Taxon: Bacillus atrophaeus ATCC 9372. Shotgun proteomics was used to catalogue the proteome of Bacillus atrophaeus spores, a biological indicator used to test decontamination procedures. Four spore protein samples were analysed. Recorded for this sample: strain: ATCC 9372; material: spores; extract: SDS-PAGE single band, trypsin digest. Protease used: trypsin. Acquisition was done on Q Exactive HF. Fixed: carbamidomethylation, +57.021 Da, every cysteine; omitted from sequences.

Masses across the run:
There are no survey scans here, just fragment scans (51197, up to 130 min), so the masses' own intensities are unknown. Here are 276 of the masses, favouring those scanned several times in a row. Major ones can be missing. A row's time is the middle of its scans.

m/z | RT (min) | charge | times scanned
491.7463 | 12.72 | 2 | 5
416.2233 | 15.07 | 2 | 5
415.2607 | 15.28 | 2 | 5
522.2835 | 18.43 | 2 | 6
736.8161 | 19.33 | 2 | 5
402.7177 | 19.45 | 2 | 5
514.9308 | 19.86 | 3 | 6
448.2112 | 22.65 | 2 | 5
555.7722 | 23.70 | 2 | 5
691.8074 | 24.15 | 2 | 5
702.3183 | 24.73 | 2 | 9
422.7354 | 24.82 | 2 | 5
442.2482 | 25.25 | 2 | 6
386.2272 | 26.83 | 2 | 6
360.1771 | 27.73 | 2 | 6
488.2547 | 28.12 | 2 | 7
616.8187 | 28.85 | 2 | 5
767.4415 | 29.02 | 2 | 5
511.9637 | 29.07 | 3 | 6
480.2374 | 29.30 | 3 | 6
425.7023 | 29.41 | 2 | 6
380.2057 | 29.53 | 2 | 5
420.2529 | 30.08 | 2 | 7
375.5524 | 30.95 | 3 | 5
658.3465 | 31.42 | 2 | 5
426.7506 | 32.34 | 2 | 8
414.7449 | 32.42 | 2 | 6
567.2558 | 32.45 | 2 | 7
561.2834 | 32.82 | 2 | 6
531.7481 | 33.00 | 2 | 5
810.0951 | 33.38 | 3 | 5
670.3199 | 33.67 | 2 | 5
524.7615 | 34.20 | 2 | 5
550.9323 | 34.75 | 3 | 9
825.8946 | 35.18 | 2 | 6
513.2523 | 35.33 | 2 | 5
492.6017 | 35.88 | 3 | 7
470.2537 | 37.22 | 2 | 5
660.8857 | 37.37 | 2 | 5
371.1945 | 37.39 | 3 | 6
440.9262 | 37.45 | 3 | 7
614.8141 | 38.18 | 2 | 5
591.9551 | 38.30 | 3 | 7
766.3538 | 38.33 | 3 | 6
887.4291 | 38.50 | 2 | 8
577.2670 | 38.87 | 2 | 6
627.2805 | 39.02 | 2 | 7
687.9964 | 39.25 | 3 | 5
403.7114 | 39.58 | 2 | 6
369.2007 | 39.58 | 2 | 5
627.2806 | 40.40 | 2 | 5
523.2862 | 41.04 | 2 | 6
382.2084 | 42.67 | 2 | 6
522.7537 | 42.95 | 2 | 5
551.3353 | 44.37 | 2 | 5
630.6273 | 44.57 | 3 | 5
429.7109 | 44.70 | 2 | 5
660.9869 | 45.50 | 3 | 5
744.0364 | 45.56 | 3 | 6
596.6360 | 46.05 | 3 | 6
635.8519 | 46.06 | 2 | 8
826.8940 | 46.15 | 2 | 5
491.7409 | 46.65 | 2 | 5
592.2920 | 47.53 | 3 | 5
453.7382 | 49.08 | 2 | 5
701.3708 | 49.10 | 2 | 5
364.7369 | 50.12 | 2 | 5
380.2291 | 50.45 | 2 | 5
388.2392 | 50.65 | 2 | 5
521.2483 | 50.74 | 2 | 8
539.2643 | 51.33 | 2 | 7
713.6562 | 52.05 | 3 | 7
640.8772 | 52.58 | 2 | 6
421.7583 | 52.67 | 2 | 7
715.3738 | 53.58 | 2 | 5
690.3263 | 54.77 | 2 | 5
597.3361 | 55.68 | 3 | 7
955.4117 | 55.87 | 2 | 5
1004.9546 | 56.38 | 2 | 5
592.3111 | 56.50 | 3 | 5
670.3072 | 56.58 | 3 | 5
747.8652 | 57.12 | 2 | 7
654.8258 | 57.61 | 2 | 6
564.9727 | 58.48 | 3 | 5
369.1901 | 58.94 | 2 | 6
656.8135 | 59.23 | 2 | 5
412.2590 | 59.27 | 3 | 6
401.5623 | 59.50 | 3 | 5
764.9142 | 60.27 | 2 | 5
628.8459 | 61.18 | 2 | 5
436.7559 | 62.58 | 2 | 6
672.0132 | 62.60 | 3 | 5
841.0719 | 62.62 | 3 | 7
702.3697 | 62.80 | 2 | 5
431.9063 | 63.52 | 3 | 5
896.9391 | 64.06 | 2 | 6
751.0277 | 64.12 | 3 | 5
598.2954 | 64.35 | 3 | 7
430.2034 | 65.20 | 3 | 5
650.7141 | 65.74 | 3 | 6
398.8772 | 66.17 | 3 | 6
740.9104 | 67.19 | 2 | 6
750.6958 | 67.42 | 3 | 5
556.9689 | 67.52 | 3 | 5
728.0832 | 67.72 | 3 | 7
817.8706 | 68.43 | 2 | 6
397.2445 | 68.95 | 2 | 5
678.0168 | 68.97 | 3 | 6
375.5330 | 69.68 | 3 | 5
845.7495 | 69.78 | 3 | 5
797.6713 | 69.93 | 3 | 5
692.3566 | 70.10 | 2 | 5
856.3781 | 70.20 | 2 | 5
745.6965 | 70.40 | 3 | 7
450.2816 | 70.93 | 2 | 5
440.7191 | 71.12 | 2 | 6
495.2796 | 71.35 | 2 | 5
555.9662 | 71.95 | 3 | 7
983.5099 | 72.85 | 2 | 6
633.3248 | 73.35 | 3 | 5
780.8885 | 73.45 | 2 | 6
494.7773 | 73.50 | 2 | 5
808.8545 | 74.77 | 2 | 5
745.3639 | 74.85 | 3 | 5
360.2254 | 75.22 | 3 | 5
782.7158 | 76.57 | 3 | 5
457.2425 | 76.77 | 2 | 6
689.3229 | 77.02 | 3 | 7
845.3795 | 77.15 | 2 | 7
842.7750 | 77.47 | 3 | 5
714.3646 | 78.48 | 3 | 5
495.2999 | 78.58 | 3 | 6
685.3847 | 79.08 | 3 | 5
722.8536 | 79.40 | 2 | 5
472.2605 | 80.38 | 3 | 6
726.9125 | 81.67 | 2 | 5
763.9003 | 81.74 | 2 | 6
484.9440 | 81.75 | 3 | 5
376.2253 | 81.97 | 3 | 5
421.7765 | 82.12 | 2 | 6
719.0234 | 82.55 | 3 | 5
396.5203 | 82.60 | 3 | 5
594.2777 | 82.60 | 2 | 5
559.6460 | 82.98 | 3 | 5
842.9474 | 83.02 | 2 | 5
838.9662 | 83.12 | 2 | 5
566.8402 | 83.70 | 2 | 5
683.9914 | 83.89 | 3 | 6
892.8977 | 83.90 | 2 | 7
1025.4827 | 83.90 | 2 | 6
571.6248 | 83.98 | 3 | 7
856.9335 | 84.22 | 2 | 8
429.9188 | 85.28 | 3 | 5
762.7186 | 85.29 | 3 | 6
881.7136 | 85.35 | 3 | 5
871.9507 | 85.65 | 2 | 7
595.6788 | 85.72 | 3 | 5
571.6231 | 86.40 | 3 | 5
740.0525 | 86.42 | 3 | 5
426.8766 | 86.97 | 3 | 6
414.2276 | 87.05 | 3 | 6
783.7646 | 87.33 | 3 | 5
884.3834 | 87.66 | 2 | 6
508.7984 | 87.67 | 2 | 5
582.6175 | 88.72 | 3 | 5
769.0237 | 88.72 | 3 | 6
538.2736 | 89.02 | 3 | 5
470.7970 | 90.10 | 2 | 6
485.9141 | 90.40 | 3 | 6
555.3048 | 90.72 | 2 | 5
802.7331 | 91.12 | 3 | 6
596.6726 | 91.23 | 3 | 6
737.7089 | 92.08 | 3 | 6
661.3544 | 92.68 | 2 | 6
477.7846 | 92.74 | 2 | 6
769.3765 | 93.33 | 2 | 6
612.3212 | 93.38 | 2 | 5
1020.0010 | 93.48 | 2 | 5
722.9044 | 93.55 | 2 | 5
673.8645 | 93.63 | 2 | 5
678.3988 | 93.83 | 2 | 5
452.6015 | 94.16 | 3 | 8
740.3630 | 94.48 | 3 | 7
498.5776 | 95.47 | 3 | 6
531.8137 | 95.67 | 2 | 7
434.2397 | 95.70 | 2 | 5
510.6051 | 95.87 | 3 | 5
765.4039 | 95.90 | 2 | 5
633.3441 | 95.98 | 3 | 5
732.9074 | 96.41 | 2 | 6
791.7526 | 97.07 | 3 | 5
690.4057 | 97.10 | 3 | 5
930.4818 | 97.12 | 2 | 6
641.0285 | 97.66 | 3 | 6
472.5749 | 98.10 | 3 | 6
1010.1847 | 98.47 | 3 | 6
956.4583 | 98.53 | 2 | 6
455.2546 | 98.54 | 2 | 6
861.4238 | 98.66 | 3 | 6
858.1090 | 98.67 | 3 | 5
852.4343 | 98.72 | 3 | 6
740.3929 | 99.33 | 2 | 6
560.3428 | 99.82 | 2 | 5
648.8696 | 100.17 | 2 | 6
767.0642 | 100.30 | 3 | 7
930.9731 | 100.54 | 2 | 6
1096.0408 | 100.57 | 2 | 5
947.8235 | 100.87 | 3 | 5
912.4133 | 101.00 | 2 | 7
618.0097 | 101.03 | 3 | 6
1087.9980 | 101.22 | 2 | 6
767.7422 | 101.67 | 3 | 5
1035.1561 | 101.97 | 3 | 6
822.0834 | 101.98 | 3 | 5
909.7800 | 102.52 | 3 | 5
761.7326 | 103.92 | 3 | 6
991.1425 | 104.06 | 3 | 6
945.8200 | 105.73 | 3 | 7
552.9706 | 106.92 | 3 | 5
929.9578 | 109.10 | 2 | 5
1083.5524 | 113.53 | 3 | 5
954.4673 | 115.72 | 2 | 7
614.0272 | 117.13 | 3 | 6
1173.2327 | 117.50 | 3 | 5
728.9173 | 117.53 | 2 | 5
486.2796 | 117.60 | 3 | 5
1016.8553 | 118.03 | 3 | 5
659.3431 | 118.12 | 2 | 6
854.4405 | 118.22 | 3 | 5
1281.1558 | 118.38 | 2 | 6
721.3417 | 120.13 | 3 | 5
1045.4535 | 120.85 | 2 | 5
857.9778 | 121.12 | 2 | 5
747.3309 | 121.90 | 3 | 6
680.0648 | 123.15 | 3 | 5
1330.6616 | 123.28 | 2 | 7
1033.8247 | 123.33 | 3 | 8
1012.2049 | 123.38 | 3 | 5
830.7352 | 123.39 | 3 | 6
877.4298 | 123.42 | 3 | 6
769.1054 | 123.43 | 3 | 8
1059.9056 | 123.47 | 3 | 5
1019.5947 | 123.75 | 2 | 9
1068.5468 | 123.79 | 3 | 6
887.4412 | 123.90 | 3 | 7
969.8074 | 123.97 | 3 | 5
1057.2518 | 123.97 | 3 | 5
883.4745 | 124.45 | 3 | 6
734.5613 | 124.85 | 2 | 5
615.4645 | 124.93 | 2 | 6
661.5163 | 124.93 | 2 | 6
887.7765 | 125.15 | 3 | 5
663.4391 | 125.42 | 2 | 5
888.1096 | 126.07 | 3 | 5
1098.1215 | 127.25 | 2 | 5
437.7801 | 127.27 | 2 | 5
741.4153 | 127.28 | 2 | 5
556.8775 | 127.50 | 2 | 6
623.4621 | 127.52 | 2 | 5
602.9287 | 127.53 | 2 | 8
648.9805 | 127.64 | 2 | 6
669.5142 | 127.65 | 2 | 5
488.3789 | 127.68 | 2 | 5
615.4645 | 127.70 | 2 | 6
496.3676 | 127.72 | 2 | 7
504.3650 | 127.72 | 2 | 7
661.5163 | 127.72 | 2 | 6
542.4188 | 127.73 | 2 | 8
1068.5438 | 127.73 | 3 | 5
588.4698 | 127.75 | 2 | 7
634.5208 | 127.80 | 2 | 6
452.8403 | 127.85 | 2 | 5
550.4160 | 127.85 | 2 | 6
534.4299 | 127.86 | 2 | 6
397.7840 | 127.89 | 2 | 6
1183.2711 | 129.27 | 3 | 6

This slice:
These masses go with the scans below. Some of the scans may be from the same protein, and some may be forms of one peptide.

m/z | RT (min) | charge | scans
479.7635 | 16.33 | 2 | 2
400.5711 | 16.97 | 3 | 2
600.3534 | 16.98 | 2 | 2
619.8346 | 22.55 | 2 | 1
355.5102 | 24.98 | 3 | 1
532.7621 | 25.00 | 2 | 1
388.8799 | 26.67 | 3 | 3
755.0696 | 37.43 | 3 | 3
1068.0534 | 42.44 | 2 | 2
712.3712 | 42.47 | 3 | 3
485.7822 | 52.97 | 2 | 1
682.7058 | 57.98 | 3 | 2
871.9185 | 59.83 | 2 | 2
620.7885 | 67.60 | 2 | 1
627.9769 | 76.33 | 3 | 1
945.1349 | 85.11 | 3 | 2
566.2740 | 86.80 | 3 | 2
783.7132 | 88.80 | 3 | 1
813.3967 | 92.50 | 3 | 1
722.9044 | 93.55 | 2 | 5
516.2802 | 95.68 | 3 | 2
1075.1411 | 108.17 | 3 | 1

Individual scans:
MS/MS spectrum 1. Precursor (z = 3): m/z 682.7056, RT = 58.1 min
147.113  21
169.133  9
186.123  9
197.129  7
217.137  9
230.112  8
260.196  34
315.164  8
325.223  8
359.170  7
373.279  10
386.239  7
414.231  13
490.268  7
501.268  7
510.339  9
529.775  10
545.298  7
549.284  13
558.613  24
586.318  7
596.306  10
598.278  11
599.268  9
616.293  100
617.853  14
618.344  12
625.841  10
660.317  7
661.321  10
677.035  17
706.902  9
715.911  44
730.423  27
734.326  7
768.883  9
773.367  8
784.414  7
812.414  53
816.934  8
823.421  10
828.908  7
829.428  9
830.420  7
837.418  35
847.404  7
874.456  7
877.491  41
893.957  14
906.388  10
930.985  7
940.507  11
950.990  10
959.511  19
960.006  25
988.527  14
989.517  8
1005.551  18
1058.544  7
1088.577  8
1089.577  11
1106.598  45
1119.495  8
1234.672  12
Call: KGEVSDPVKTQFGYHIIK
Conf.: almost certain, 99%
From: Foldase protein PrsA (prsA, A0ABM5LUI5)
Identified fragments:
| m/z | ion |
|---|---|
| 147.113 | y1 |
| 169.133 | PV-CO internal |
| 186.123 | b2 |
| 197.129 | PV internal |
| 230.112 | TQ internal |
| 260.196 | y2 |
| 315.164 | b3 |
| 325.223 | PVK internal |
| 373.279 | y3 |
| 386.239 | a4 |
| 414.231 | b4 |
| 501.268 | b5 |
| 510.339 | y4 |
| 598.278 | b6-H2O |
| 599.268 | b6-NH3 |
| 616.293 | b6 |
| 617.853 | y10^2+ |
| 677.035 | precursor-NH3^3+ |
| 706.902 | y12-H2O^2+ |
| 715.911 | y12^2+ |
| 730.423 | y6 |
| 768.883 | b14^2+ |
| 784.414 | a8 |
| 812.414 | b8 |
| 816.934 | y14^2+ |
| 828.908 | b15-NH3^2+ |
| 837.418 | b15^2+ |
| 877.491 | y7 |
| 893.957 | b16^2+ |
| 930.985 | y16^2+ |
| 940.507 | b9 |
| 950.990 | y17-NH3^2+ |
| 959.511 | y17^2+ |
| 960.006 | y17^2+ isotope |
| 988.527 | y8-NH3 |
| 1005.551 | y8 |
| 1088.577 | y9-H2O |
| 1089.577 | y9-NH3 |
| 1106.598 | y9 |

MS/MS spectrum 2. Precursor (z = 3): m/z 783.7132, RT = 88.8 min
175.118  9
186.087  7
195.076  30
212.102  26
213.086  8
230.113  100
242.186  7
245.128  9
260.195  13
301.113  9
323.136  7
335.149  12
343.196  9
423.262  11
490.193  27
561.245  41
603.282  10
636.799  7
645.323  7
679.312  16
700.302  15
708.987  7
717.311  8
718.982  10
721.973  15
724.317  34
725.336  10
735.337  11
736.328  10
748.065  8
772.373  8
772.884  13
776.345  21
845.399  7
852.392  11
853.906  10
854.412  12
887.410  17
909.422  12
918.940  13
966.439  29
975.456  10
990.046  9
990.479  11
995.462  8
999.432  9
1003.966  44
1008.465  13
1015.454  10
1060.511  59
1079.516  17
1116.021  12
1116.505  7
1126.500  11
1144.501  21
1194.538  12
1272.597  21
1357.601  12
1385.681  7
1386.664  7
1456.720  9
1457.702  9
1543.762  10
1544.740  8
Call: TQLGDQYSALKEQYGEDYLK
Conf.: almost certain, 99%
From: Foldase protein PrsA (prsA, A0ABM5LUI5)
Identified fragments:
| m/z | ion |
|---|---|
| 212.102 | b2-H2O |
| 213.086 | b2-NH3 |
| 230.113 | b2 |
| 242.186 | y2-H2O |
| 260.195 | y2 |
| 301.113 | GDQ internal |
| 343.196 | b3 |
| 423.262 | y3 |
| 636.799 | y10^2+ |
| 772.373 | y13^2+ |
| 845.399 | y14-NH3^2+ |
| 853.906 | y14^2+ |
| 854.412 | y14^2+ isotope |
| 887.410 | y7 |
| 909.422 | y15-NH3^2+ |
| 966.439 | y16-H2O^2+ |
| 975.456 | y16^2+ |
| 995.462 | y17-NH3^2+ |
| 1003.966 | y17^2+ |
| 1015.454 | y8 |
| 1060.511 | y18^2+ |
| 1116.021 | y19-NH3^2+ |
| 1126.500 | y9-H2O |
| 1144.501 | y9 |
| 1272.597 | y10 |
| 1385.681 | y11 |
| 1456.720 | y12 |
| 1543.762 | y13 |

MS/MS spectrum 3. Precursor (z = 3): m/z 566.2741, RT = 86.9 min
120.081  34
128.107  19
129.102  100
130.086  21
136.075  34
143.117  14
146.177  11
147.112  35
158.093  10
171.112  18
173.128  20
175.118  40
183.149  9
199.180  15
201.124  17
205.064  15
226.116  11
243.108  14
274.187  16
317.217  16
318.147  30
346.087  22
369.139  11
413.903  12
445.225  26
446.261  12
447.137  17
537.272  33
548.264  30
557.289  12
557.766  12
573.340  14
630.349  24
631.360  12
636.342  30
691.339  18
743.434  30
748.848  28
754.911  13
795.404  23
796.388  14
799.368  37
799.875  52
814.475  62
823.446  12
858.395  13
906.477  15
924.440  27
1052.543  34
Call: VTDDDVKEYWEGLK
Conf.: almost certain, 99%
From: Foldase protein PrsA (prsA, A0ABM5LUI5)
Identified fragments:
| m/z | ion |
|---|---|
| 129.102 | y1-H2O |
| 130.086 | y1-NH3 |
| 136.075 | imm(Y) |
| 147.112 | y1 |
| 173.128 | a2 |
| 201.124 | b2 |
| 317.217 | y3 |
| 346.087 | DDD internal |
| 446.261 | y4 |
| 447.137 | TDDD internal |
| 691.339 | y11^2+ |
| 748.848 | y12^2+ |
| 795.404 | y6 |
| 799.368 | y13^2+ |
| 799.875 | y13^2+ isotope |
| 924.440 | y7 |
| 1052.543 | y8 |

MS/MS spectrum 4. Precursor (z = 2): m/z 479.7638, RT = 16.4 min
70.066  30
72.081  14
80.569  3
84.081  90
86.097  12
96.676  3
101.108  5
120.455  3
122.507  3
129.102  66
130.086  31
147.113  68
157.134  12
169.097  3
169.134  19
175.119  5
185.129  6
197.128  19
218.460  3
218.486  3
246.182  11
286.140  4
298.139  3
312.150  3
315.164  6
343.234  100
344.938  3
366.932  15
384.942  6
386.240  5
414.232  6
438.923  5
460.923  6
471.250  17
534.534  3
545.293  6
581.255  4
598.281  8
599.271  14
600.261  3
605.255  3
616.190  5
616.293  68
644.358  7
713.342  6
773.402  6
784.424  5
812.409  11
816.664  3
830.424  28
Compared with scan 1, the neutral mass is about 1087.58 Da lighter. Recurring here: that scan's b3, b4, b6, b8 and y1.
Call: KGEVSDPVK
Conf.: almost certain, 99%
From: Foldase protein PrsA (prsA, A0ABM5LUI5)
Identified fragments:
| m/z | ion |
|---|---|
| 70.066 | imm(P) |
| 72.081 | imm(V) |
| 84.081 | imm(K-NH3) |
| 101.108 | a1 |
| 129.102 | y1-H2O |
| 130.086 | y1-NH3 |
| 147.113 | y1 |
| 169.097 | b2-NH3 |
| 169.134 | PV-CO internal |
| 197.128 | PV internal |
| 246.182 | y2 |
| 286.140 | GEV internal |
| 298.139 | b3-NH3 |
| 315.164 | b3 |
| 343.234 | y3 |
| 386.240 | a4 |
| 414.232 | b4 |
| 471.250 | precursor-NH3^2+ |
| 545.293 | y5 |
| 598.281 | b6-H2O |
| 599.271 | b6-NH3 |
| 616.293 | b6 |
| 644.358 | y6 |
| 713.342 | b7 |
| 773.402 | y7 |
| 784.424 | a8 |
| 812.409 | b8 |
| 830.424 | y8 |

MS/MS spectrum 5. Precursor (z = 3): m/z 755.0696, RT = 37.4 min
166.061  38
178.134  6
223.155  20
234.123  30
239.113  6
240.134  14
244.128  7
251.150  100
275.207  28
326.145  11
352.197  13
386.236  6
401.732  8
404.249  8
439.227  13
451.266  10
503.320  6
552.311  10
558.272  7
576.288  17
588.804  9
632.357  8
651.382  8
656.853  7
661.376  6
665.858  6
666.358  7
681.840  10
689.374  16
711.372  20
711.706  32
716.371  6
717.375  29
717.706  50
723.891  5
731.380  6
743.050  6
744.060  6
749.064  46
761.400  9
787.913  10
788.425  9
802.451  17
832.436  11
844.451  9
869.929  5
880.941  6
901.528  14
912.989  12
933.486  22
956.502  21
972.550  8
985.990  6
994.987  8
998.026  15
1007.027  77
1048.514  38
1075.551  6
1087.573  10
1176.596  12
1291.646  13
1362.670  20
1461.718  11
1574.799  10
Call: IHTSHILVADKDTAEEVEKK
Conf.: almost certain, 99%
From: Foldase protein PrsA (prsA, A0ABM5LUI5)
Identified fragments:
| m/z | ion |
|---|---|
| 223.155 | a2 |
| 239.113 | HT internal |
| 244.128 | DK internal |
| 251.150 | b2 |
| 275.207 | y2 |
| 326.145 | HTS internal |
| 352.197 | b3 |
| 386.236 | y3-H2O |
| 401.732 | b7^2+ |
| 404.249 | y3 |
| 439.227 | b4 |
| 451.266 | b8^2+ |
| 503.320 | y4 |
| 558.272 | b5-H2O |
| 576.288 | b5 |
| 588.804 | y10^2+ |
| 632.357 | y5 |
| 656.853 | b12-H2O^2+ |
| 661.376 | a6 |
| 665.858 | b12^2+ |
| 666.358 | b12^2+ isotope |
| 681.840 | y12^2+ |
| 689.374 | b6 |
| 716.371 | b13^2+ |
| 717.375 | y19^3+ |
| 717.706 | y19^3+ isotope |
| 731.380 | y13^2+ |
| 749.064 | precursor-H2O^3+ |
| 761.400 | y6 |
| 787.913 | y14^2+ |
| 802.451 | b7 |
| 832.436 | y7 |
| 844.451 | y15^2+ |
| 880.941 | b16^2+ |
| 901.528 | b8 |
| 912.989 | y16^2+ |
| 933.486 | y8 |
| 956.502 | y17^2+ |
| 972.550 | b9 |
| 985.990 | b18-H2O^2+ |
| 994.987 | b18^2+ |
| 998.026 | y18-H2O^2+ |
| 1007.027 | y18^2+ |
| 1048.514 | y9 |
| 1075.551 | y19^2+ |
| 1087.573 | b10 |
| 1176.596 | y10 |
| 1291.646 | y11 |
| 1362.670 | y12 |
| 1461.718 | y13 |
| 1574.799 | y14 |

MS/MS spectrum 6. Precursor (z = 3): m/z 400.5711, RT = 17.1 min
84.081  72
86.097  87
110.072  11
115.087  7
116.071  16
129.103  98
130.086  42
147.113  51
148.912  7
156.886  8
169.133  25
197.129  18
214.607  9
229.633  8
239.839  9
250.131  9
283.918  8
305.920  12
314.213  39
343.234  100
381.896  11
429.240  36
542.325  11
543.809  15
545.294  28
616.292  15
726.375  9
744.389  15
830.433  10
Relative to scan 4, this peptide measures about 241.18 Da heavier. Shared peaks include that scan's y1, y3, y5 and y8.
Call: LKKGEVSDPVK
Conf.: almost certain, 99%
From: Foldase protein PrsA (prsA, A0ABM5LUI5)
Identified fragments:
| m/z | ion |
|---|---|
| 84.081 | imm(K-NH3) |
| 86.097 | imm(L/I) |
| 129.103 | y1-H2O |
| 130.086 | y1-NH3 |
| 147.113 | y1 |
| 169.133 | PV-CO internal |
| 197.129 | PV internal |
| 229.633 | y4^2+ |
| 343.234 | y3 |
| 429.240 | b8^2+ |
| 543.809 | y10^2+ |
| 545.294 | y5 |
| 830.433 | y8 |

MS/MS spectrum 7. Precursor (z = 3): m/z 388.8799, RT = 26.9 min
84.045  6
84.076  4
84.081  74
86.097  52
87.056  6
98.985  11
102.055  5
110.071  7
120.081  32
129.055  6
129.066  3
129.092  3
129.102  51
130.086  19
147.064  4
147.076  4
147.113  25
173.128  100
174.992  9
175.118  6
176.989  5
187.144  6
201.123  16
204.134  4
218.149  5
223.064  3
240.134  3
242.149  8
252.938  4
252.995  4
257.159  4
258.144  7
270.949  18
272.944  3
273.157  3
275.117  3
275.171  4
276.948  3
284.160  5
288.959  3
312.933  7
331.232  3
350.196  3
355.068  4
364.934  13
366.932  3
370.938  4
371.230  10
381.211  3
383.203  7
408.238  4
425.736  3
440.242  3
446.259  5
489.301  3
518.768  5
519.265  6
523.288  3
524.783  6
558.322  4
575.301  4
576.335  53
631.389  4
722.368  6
Call: KGEKFEDLAK
Conf.: almost certain, 98%
From: Foldase protein PrsA (prsA, A0ABM5LUI5)
Identified fragments:
| m/z | ion |
|---|---|
| 84.045 | imm(E-H2O) |
| 84.081 | imm(K-NH3) |
| 86.097 | imm(L/I) |
| 102.055 | imm(E) |
| 120.081 | imm(F) |
| 129.102 | y1-H2O |
| 130.086 | y1-NH3 |
| 147.113 | y1 |
| 201.123 | y2-NH3 |
| 218.149 | y2 |
| 284.160 | y7^3+ |
| 331.232 | y3 |
| 383.203 | precursor-NH3^3+ |
| 425.736 | y7^2+ |
| 446.259 | y4 |
| 518.768 | y9^2+ |
| 519.265 | y9^2+ isotope |
| 575.301 | y5 |
| 722.368 | y6 |

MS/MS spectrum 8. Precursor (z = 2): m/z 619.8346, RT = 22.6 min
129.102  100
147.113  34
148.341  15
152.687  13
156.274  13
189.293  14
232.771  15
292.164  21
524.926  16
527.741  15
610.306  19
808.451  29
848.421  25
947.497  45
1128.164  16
Call: YKVTDKEIDK
Conf.: highly likely, 90%
From: Foldase protein PrsA (prsA, A0ABM5LUI5)
Identified fragments:
| m/z | ion |
|---|---|
| 129.102 | y1-H2O |
| 147.113 | y1 |
| 292.164 | b2 |
| 848.421 | y7 |
| 947.497 | y8 |

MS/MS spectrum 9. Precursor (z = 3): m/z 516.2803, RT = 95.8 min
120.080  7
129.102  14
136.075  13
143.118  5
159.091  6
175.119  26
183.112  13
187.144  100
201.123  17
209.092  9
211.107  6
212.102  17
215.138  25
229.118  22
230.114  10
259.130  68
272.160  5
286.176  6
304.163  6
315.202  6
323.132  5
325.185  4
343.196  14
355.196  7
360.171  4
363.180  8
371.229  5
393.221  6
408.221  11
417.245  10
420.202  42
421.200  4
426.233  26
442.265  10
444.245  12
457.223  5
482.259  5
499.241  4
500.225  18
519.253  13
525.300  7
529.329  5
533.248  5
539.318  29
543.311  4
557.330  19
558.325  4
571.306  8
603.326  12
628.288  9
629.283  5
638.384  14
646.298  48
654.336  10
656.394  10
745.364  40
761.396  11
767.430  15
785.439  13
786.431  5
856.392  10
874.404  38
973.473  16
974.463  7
Call: DISVKWKIDGTER
Conf.: more likely than not, 80%
Alternative assignments: DISKVWKIDGTER [less likely, 10%]
Two adjacent residues could be the other way round.
Identified fragments, assuming the first:
| m/z | ion |
|---|---|
| 159.091 | imm(W) |
| 175.119 | y1 |
| 201.123 | a2 |
| 211.107 | b2-H2O |
| 229.118 | b2 |
| 272.160 | b5^2+ |
| 304.163 | y2 |
| 525.300 | b5-H2O |
| 543.311 | b5 |

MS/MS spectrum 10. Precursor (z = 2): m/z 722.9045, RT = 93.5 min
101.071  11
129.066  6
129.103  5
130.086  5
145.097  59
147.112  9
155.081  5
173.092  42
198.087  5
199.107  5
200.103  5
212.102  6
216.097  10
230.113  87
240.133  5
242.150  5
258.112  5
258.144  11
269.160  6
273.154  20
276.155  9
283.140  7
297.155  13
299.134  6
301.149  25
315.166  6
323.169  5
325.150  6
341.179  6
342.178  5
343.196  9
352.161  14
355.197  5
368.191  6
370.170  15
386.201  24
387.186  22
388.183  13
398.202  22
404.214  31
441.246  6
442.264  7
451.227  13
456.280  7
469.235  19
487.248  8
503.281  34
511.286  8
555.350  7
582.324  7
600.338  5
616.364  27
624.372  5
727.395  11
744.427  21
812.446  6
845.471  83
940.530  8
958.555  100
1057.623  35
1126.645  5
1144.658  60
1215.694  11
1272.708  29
Call: TAGASVLTQLVQEK
Conf.: almost certain, 99%
From: Foldase protein PrsA (prsA, A0ABM5LUI5)
Identified fragments:
| m/z | ion |
|---|---|
| 101.071 | imm(Q) |
| 129.066 | AG internal |
| 129.103 | y1-H2O |
| 130.086 | y1-NH3 |
| 145.097 | a2 |
| 147.112 | y1 |
| 155.081 | b2-H2O |
| 173.092 | b2 |
| 198.087 | GAS-H2O internal |
| 200.103 | AGA internal |
| 212.102 | b3-H2O |
| 216.097 | GAS internal |
| 230.113 | b3 |
| 242.150 | QL internal |
| 258.144 | y2-H2O |
| 273.154 | a4 |
| 276.155 | y2 |
| 283.140 | b4-H2O |
| 301.149 | b4 |
| 315.166 | GASV internal |
| 343.196 | LTQ internal |
| 370.170 | b5-H2O |
| 386.201 | y3-H2O |
| 387.186 | y3-NH3 |
| 388.183 | b5 |
| 404.214 | y3 |
| 442.264 | VLTQ internal |
| 456.280 | LTQL internal |
| 469.235 | b6-H2O |
| 487.248 | b6 |
| 503.281 | y4 |
| 582.324 | b7-H2O |
| 600.338 | b7 |
| 616.364 | y5 |
| 727.395 | y6-NH3 |
| 744.427 | y6 |
| 845.471 | y7 |
| 958.555 | y8 |
| 1057.623 | y9 |
| 1126.645 | y10-H2O |
| 1144.658 | y10 |
| 1215.694 | y11 |
| 1272.708 | y12 |

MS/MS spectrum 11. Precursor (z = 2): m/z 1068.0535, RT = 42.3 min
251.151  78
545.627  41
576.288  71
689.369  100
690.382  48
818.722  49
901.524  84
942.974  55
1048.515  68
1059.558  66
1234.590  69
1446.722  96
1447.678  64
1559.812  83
Compared with scan 5, the neutral mass is about 128.09 Da lighter. Recurring here: scan 5's b2, b5, b6 and b8. Moved by the same mass, divided by the ion's charge: scan 5's y10 to 1048.515 (y9 here), y12 to 1234.590 (y11 here), y14 to 1446.722 (y13 here), y18^2+ to 942.974 (y17^2+ here).
Call: IHTSHILVADKDTAEEVEK
Conf.: highly likely, 90%
From: Foldase protein PrsA (prsA, A0ABM5LUI5)
Identified fragments:
| m/z | ion |
|---|---|
| 251.151 | b2 |
| 576.288 | b5 |
| 689.369 | b6 |
| 901.524 | b8 |
| 942.974 | y17^2+ |
| 1048.515 | y9 |
| 1059.558 | precursor-NH3^2+ |
| 1234.590 | y11 |
| 1446.722 | y13 |
| 1559.812 | y14 |

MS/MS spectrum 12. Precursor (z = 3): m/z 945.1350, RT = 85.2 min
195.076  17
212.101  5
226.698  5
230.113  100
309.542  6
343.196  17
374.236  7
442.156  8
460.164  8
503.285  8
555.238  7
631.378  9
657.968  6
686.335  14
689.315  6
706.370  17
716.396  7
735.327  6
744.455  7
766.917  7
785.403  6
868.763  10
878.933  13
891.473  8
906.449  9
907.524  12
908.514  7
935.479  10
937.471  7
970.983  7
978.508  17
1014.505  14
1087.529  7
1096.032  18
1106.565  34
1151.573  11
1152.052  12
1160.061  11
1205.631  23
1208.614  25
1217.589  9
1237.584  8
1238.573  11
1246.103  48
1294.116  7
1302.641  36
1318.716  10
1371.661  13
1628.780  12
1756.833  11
Against scan 2, the neutral mass is about 484.27 Da heavier. The peaks in common include scan 2's b2 and b3. Moved by the same mass, divided by the ion's charge: that scan's y2 to 744.455 (y6 here), y3 to 907.524 (y7 here), y7 to 1371.661 (y11 here), y9 to 1628.780 (y13 here), y10^2+ to 878.933 (y14^2+ here).
Call: TQLGDQYSALKEQYGEDYLKEQVK
Conf.: almost certain, 99%
From: Foldase protein PrsA (prsA, A0ABM5LUI5)
Identified fragments:
| m/z | ion |
|---|---|
| 212.101 | b2-H2O |
| 230.113 | b2 |
| 343.196 | b3 |
| 374.236 | y3 |
| 503.285 | y4 |
| 631.378 | y5 |
| 686.335 | y11^2+ |
| 744.455 | y6 |
| 868.763 | y22^3+ |
| 878.933 | y14^2+ |
| 907.524 | y7 |
| 935.479 | y15^2+ |
| 970.983 | y16^2+ |
| 1014.505 | y17^2+ |
| 1087.529 | y18-NH3^2+ |
| 1096.032 | y18^2+ |
| 1151.573 | y9 |
| 1160.061 | y19^2+ |
| 1205.631 | b11 |
| 1208.614 | y10 |
| 1217.589 | y20^2+ |
| 1237.584 | y21-NH3^2+ |
| 1246.103 | y21^2+ |
| 1294.116 | y22-NH3^2+ |
| 1302.641 | y22^2+ |
| 1371.661 | y11 |
| 1628.780 | y13 |

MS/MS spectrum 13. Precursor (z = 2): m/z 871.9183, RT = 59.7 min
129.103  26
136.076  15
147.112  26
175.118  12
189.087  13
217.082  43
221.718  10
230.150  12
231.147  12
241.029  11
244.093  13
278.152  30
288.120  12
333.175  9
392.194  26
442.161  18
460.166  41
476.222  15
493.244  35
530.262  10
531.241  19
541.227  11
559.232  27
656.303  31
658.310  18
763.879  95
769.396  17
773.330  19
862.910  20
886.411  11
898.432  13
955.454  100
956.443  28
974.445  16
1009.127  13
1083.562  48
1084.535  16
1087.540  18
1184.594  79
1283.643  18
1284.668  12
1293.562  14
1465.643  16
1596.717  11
Call: TDAGDVTKGELYTNMK
Conf.: almost certain, 99%
From: Foldase protein PrsA (prsA, A0ABM5LUI5)
Identified fragments:
| m/z | ion |
|---|---|
| 129.103 | y1-H2O |
| 136.076 | imm(Y) |
| 147.112 | y1 |
| 189.087 | a2 |
| 217.082 | b2 |
| 230.150 | TK internal |
| 244.093 | DAG internal |
| 278.152 | y2 |
| 288.120 | b3 |
| 392.194 | y3 |
| 442.161 | b5-H2O |
| 460.166 | b5 |
| 476.222 | y4-NH3 |
| 493.244 | y4 |
| 531.241 | a6 |
| 541.227 | b6-H2O |
| 559.232 | b6 |
| 656.303 | y5 |
| 763.879 | y14^2+ |
| 769.396 | y6 |
| 862.910 | precursor-H2O^2+ |
| 898.432 | y7 |
| 955.454 | y8 |
| 974.445 | b10 |
| 1184.594 | y10 |
| 1596.717 | b15 |

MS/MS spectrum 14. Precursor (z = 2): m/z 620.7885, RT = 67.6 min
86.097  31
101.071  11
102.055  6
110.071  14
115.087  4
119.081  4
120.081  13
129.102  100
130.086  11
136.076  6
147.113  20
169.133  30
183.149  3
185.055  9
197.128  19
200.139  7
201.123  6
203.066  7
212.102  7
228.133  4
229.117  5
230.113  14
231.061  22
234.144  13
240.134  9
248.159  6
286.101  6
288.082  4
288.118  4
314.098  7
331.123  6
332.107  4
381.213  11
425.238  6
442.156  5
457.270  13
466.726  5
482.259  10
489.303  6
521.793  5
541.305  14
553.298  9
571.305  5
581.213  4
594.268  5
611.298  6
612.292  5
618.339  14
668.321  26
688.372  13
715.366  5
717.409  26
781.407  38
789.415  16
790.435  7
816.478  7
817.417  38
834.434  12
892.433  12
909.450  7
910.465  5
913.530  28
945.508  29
Call: DDTQLDATFSK
Conf.: almost certain, 99%
From: Foldase protein PrsA (prsA, A0ABM5LUI5)
Identified fragments:
| m/z | ion |
|---|---|
| 86.097 | imm(L/I) |
| 101.071 | imm(Q) |
| 120.081 | imm(F) |
| 129.102 | y1-H2O |
| 130.086 | y1-NH3 |
| 147.113 | y1 |
| 203.066 | a2 |
| 231.061 | b2 |
| 234.144 | y2 |
| 288.118 | DAT internal |
| 314.098 | b3-H2O |
| 332.107 | b3 |
| 381.213 | y3 |
| 442.156 | b4-H2O |
| 482.259 | y4 |
| 553.298 | y5 |
| 668.321 | y6 |
| 781.407 | y7 |
| 892.433 | y8-NH3 |
Looks chimeric with: AARLEFEKPVVELQTK (3+), giving y2 248.159, y4 489.303, b5 541.305, b6 688.372, y6 717.409, y7 816.478, b7 817.417, y8 913.530, b8 945.508

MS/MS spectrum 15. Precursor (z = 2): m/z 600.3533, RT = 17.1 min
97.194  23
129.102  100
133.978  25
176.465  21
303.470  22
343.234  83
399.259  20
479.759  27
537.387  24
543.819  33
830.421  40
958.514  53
Same neutral mass as scan 6, in a different charge state and at about the same time. The peaks in common include that scan's y3, y8 and y10^2+.
Call: LKKGEVSDPVK
Conf.: highly likely, 90%
From: Foldase protein PrsA (prsA, A0ABM5LUI5)
Identified fragments:
| m/z | ion |
|---|---|
| 129.102 | y1-H2O |
| 343.234 | y3 |
| 479.759 | y9^2+ |
| 543.819 | y10^2+ |
| 830.421 | y8 |
| 958.514 | y9 |

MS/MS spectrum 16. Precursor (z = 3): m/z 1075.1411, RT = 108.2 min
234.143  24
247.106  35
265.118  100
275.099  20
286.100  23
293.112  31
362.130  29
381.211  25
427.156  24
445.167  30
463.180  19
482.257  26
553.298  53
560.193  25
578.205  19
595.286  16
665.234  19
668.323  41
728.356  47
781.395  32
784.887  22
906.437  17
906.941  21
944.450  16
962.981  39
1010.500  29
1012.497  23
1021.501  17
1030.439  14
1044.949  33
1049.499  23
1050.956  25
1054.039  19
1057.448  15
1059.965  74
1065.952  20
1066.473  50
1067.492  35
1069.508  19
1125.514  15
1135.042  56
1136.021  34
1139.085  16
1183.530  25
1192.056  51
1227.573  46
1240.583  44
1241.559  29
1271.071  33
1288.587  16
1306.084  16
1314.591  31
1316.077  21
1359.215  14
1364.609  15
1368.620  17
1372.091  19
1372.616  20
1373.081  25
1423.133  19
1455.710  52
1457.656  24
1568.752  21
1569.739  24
Relative to scan 14, the neutral mass is about 1982.84 Da heavier. Shared peaks include scan 14's y2, y3, y4, y5, y6 and y7.
Call: EYSTDSSANN[Deamidated]GGDLGWISKDDTQLDATFSK
Conf.: more likely than not, 70%
Alternative assignments: EYSTDSSAN[Deamidated]NGGDLGWISKDDTQLDATFSK [less likely, 5%]; something else [less likely, 25%]
Same sequence; the site is what is uncertain.
From: Foldase protein PrsA (prsA, A0ABM5LUI5), if the peptide is right
Identified fragments, assuming the first:
| m/z | ion |
|---|---|
| 234.143 | y2 |
| 265.118 | a2 |
| 275.099 | b2-H2O |
| 293.112 | b2 |
| 362.130 | b3-H2O |
| 381.211 | y3 |
| 463.180 | b4-H2O |
| 482.257 | y4 |
| 553.298 | y5 |
| 578.205 | b5-H2O |
| 665.234 | b6-H2O |
| 668.323 | y6 |
| 728.356 | y13^2+ |
| 781.395 | y7 |
| 784.887 | y14^2+ |
| 906.437 | y16^2+ |
| 906.941 | y16^2+ isotope |
| 962.981 | y17^2+ |
| 1010.500 | y9 |
| 1125.514 | y10 |
| 1135.042 | y21^2+ |
| 1183.530 | y22-NH3^2+ |
| 1192.056 | y22^2+ |
| 1227.573 | y23^2+ |
| 1240.583 | y11 |
| 1271.071 | y24^2+ |
| 1306.084 | y25-NH3^2+ |
| 1314.591 | y25^2+ |
| 1372.091 | y26^2+ |
| 1455.710 | y13 |
| 1457.656 | y28-NH3^2+ |
| 1568.752 | y14 |

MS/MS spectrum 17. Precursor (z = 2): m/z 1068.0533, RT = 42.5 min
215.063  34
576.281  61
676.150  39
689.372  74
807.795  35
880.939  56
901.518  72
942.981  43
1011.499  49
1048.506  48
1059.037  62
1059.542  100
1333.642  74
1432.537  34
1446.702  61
The same precursor as scan 11 and at about the same time. Recurring here: scan 11's b5, b6, b8, y9, y13 and y17^2+.
Call: IHTSHILVADKDTAEEVEK
Conf.: highly likely, 90%
From: Foldase protein PrsA (prsA, A0ABM5LUI5)
Identified fragments:
| m/z | ion |
|---|---|
| 576.281 | b5 |
| 689.372 | b6 |
| 880.939 | b16^2+ |
| 901.518 | b8 |
| 942.981 | y17^2+ |
| 1011.499 | y18^2+ |
| 1048.506 | y9 |
| 1059.037 | precursor-H2O^2+ |
| 1059.542 | precursor-NH3^2+ |
| 1333.642 | y12 |
| 1446.702 | y13 |

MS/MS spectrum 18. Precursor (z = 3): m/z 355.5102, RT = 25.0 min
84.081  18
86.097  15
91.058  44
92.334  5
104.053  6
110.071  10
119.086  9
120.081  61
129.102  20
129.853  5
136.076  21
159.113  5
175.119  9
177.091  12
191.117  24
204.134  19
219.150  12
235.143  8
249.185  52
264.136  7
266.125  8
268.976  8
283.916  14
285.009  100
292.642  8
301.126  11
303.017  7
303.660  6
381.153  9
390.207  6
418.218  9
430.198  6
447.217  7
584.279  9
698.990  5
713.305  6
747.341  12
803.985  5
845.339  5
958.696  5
Call: AFVYHQDGK
Conf.: almost certain, 99%
From: Molybdopterin molybdenumtransferase (BATR1942_04905, A0ABM5LW08)
Identified fragments:
| m/z | ion |
|---|---|
| 84.081 | imm(K-NH3) |
| 110.071 | imm(H) |
| 120.081 | imm(F) |
| 129.102 | y1-H2O |
| 136.076 | imm(Y) |
| 191.117 | a2 |
| 204.134 | y2 |
| 292.642 | y5^2+ |
| 381.153 | HQD internal |
| 447.217 | y4 |
| 584.279 | y5 |
| 747.341 | y6 |

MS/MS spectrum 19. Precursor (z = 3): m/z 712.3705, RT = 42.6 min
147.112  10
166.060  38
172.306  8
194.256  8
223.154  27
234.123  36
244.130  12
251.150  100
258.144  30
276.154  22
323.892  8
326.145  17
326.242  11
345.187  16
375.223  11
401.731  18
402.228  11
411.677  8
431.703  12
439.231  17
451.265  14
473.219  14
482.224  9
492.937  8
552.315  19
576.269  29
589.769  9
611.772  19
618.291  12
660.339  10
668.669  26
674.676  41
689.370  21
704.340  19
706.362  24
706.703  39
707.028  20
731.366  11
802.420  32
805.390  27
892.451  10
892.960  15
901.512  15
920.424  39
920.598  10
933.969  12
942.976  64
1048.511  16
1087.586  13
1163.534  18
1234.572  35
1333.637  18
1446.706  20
The same neutral mass as scan 17, at another charge and at about the same time. The peaks in common include that scan's b6, b8, y9, y12, y13 and y17^2+.
Call: IHTSHILVADKDTAEEVEK
Conf.: almost certain, 99%
From: Foldase protein PrsA (prsA, A0ABM5LUI5)
Identified fragments:
| m/z | ion |
|---|---|
| 147.112 | y1 |
| 223.154 | a2 |
| 244.130 | DK internal |
| 251.150 | b2 |
| 258.144 | y2-H2O |
| 276.154 | y2 |
| 326.145 | HTS internal |
| 326.242 | ILV internal |
| 345.187 | b6^2+ |
| 375.223 | y3 |
| 401.731 | b7^2+ |
| 439.231 | b4 |
| 451.265 | b8^2+ |
| 674.676 | y18^3+ |
| 689.370 | b6 |
| 704.340 | y6 |
| 706.362 | precursor-H2O^3+ |
| 706.703 | precursor-NH3^3+ |
| 805.390 | y7 |
| 892.451 | y16^2+ |
| 892.960 | y16^2+ isotope |
| 901.512 | b8 |
| 920.424 | y8 |
| 933.969 | y17-H2O^2+ |
| 942.976 | y17^2+ |
| 1048.511 | y9 |
| 1087.586 | b10 |
| 1163.534 | y10 |
| 1234.572 | y11 |
| 1333.637 | y12 |
| 1446.706 | y13 |

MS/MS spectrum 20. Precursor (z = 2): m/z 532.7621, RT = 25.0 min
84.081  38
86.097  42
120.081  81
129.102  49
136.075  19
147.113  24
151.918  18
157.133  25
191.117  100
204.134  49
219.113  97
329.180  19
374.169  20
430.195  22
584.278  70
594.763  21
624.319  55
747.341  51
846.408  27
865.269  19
Same neutral mass as scan 18, at another charge and at about the same time. Shared peaks include that scan's y2, y5 and y6.
Call: AFVYHQDGK
Conf.: almost certain, 99%
From: Molybdopterin molybdenumtransferase (BATR1942_04905, A0ABM5LW08)
Identified fragments:
| m/z | ion |
|---|---|
| 84.081 | imm(K-NH3) |
| 120.081 | imm(F) |
| 129.102 | y1-H2O |
| 136.075 | imm(Y) |
| 147.113 | y1 |
| 191.117 | a2 |
| 204.134 | y2 |
| 219.113 | b2 |
| 430.195 | y4-NH3 |
| 584.278 | y5 |
| 747.341 | y6 |
| 846.408 | y7 |

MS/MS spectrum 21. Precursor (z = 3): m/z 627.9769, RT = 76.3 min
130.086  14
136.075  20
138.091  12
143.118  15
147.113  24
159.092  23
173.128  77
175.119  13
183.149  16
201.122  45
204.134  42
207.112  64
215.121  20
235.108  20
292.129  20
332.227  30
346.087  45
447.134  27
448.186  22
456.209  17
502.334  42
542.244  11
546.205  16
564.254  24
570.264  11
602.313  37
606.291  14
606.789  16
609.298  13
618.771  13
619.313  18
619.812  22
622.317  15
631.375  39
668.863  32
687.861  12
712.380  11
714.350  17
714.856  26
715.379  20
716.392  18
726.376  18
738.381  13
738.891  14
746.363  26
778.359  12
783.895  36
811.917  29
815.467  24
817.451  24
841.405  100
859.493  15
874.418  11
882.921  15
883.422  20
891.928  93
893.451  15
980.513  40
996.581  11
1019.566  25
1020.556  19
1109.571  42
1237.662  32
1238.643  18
Relative to scan 3, this peptide measures about 185.11 Da heavier. Recurring here: scan 3's b2 and y1. Moved by the same mass: scan 3's y3 to 502.334 (y5 here), y4 to 631.375 (y6 here), y6 to 980.513 (y8 here), y7 to 1109.571 (y9 here), y8 to 1237.662 (y10 here).
Call: VTDDDVKEYWEGLKGK
Conf.: almost certain, 99%
From: Foldase protein PrsA (prsA, A0ABM5LUI5)
Identified fragments:
| m/z | ion |
|---|---|
| 130.086 | y1-NH3 |
| 136.075 | imm(Y) |
| 147.113 | y1 |
| 159.092 | imm(W) |
| 173.128 | a2 |
| 201.122 | b2 |
| 204.134 | y2 |
| 332.227 | y3 |
| 346.087 | DDD internal |
| 447.134 | TDDD internal |
| 502.334 | y5 |
| 546.205 | b5 |
| 631.375 | y6 |
| 668.863 | y11^2+ |
| 726.376 | y12^2+ |
| 783.895 | y13^2+ |
| 817.451 | y7 |
| 841.405 | y14^2+ |
| 882.921 | y15-H2O^2+ |
| 883.422 | y15-NH3^2+ |
| 891.928 | y15^2+ |
| 980.513 | y8 |
| 1109.571 | y9 |
| 1237.662 | y10 |

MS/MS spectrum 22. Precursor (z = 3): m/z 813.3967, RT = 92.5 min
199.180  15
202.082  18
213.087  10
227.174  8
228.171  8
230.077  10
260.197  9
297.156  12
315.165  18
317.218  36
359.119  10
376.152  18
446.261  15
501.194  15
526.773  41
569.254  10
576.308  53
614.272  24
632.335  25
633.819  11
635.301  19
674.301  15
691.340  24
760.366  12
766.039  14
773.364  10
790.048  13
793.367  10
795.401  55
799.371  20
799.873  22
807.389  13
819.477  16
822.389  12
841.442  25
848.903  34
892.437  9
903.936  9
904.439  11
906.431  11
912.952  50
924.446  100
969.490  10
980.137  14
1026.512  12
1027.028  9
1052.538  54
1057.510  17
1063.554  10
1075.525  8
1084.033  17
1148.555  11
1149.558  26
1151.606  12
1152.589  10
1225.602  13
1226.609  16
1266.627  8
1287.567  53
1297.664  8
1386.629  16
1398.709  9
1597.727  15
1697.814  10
Against scan 3, this peptide measures about 741.37 Da heavier. The peaks in common include that scan's y3, y4, y6, y7, y8, y11^2+ and y13^2+.
Call: AAEDNIKVTDDDVKEYWEGLK
Conf.: almost certain, 99%
From: Foldase protein PrsA (prsA, A0ABM5LUI5)
Identified fragments:
| m/z | ion |
|---|---|
| 202.082 | DN-CO internal |
| 228.171 | KV internal |
| 230.077 | DN internal |
| 260.197 | y2 |
| 317.218 | y3 |
| 359.119 | EDN internal |
| 446.261 | y4 |
| 501.194 | b5 |
| 526.773 | y8^2+ |
| 576.308 | y9^2+ |
| 614.272 | b6 |
| 632.335 | y5 |
| 633.819 | y10^2+ |
| 691.340 | y11^2+ |
| 766.039 | y19^3+ |
| 795.401 | y6 |
| 799.371 | y13^2+ |
| 799.873 | y13^2+ isotope |
| 807.389 | precursor-H2O^3+ |
| 822.389 | b15^2+ |
| 841.442 | b8 |
| 848.903 | y14^2+ |
| 903.936 | b16^2+ |
| 904.439 | y15-NH3^2+ |
| 906.431 | y7-H2O |
| 912.952 | y15^2+ |
| 924.446 | y7 |
| 969.490 | y16^2+ |
| 1026.512 | y17^2+ |
| 1052.538 | y8 |
| 1057.510 | b10 |
| 1075.525 | y18-NH3^2+ |
| 1084.033 | y18^2+ |
| 1148.555 | y19^2+ |
| 1151.606 | y9 |
| 1266.627 | y10 |
| 1287.567 | b12 |
| 1386.629 | b13 |
| 1597.727 | y13 |

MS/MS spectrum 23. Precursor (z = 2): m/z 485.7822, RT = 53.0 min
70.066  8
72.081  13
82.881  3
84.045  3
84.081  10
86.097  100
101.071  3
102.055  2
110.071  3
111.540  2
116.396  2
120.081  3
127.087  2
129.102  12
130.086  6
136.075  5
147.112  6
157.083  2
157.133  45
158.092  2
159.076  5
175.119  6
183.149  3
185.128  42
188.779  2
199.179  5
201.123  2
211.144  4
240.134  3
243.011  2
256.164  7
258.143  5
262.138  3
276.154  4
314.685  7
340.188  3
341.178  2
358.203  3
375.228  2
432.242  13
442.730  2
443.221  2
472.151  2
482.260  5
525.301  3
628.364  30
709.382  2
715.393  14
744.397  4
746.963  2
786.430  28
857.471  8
Call: LAASPVGLDK
Conf.: almost certain, 99%
From: Molybdopterin molybdenumtransferase (BATR1942_04905, A0ABM5LW08)
Identified fragments:
| m/z | ion |
|---|---|
| 70.066 | imm(P) |
| 72.081 | imm(V) |
| 84.081 | imm(K-NH3) |
| 86.097 | imm(L/I) |
| 129.102 | y1-H2O |
| 130.086 | y1-NH3 |
| 147.112 | y1 |
| 157.133 | a2 |
| 159.076 | AS internal |
| 185.128 | b2 |
| 256.164 | b3 |
| 262.138 | y2 |
| 314.685 | y6^2+ |
| 341.178 | SPVG internal |
| 358.203 | y7^2+ |
| 375.228 | y3 |
| 432.242 | y4 |
| 482.260 | PVGLD internal |
| 628.364 | y6 |
| 715.393 | y7 |
| 786.430 | y8 |
| 857.471 | y9 |

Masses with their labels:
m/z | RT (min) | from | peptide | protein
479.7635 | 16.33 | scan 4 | KGEVSDPVK | prsA
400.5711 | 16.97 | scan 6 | LKKGEVSDPVK | prsA
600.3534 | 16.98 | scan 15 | LKKGEVSDPVK | prsA
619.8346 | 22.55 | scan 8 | YKVTDKEIDK | prsA
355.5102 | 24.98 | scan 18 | AFVYHQDGK | Molybdopterin molybdenumtransferase (A0ABM5LW08)
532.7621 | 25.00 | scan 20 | AFVYHQDGK | Molybdopterin molybdenumtransferase (A0ABM5LW08)
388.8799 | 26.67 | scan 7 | KGEKFEDLAK | prsA
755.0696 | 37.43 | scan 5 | IHTSHILVADKDTAEEVEKK | prsA
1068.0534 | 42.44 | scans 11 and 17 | IHTSHILVADKDTAEEVEK | prsA
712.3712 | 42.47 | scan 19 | IHTSHILVADKDTAEEVEK | prsA
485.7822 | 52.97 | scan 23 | LAASPVGLDK | Molybdopterin molybdenumtransferase (A0ABM5LW08)
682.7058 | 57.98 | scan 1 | KGEVSDPVKTQFGYHIIK | prsA
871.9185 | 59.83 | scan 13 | TDAGDVTKGELYTNMK | prsA
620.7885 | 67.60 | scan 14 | DDTQLDATFSK | prsA
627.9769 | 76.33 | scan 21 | VTDDDVKEYWEGLKGK | prsA
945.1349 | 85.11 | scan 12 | TQLGDQYSALKEQYGEDYLKEQVK | prsA
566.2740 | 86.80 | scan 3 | VTDDDVKEYWEGLK | prsA
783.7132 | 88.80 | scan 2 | TQLGDQYSALKEQYGEDYLK | prsA
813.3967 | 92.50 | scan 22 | AAEDNIKVTDDDVKEYWEGLK | prsA
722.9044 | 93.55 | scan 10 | TAGASVLTQLVQEK | prsA
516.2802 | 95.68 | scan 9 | DISVKWKIDGTER (uncertain) | -
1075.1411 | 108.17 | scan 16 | EYSTDSSANN[Deamidated]GGDLGWISKDDTQLDATFSK (uncertain) | prsA, if the peptide is right

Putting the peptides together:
- Scans 1, 2, 3, 4, 5, 6, 7, 8, 10, 11, 12, 13, 14, 15, 17, 19, 21 and 22: 15 peptides of Foldase protein PrsA (prsA, A0ABM5LUI5). These scans cover residues 31-46, 48-61, 67-76, 83-106, 114-156, 159-168, 188-198 and 203-222 of its 284 residues. Scan 16 may belong here too.
- Scans 18, 20 and 23: 2 peptides of Molybdopterin molybdenumtransferase (BATR1942_04905, A0ABM5LW08). These scans cover residues 359-377 of its 430 residues.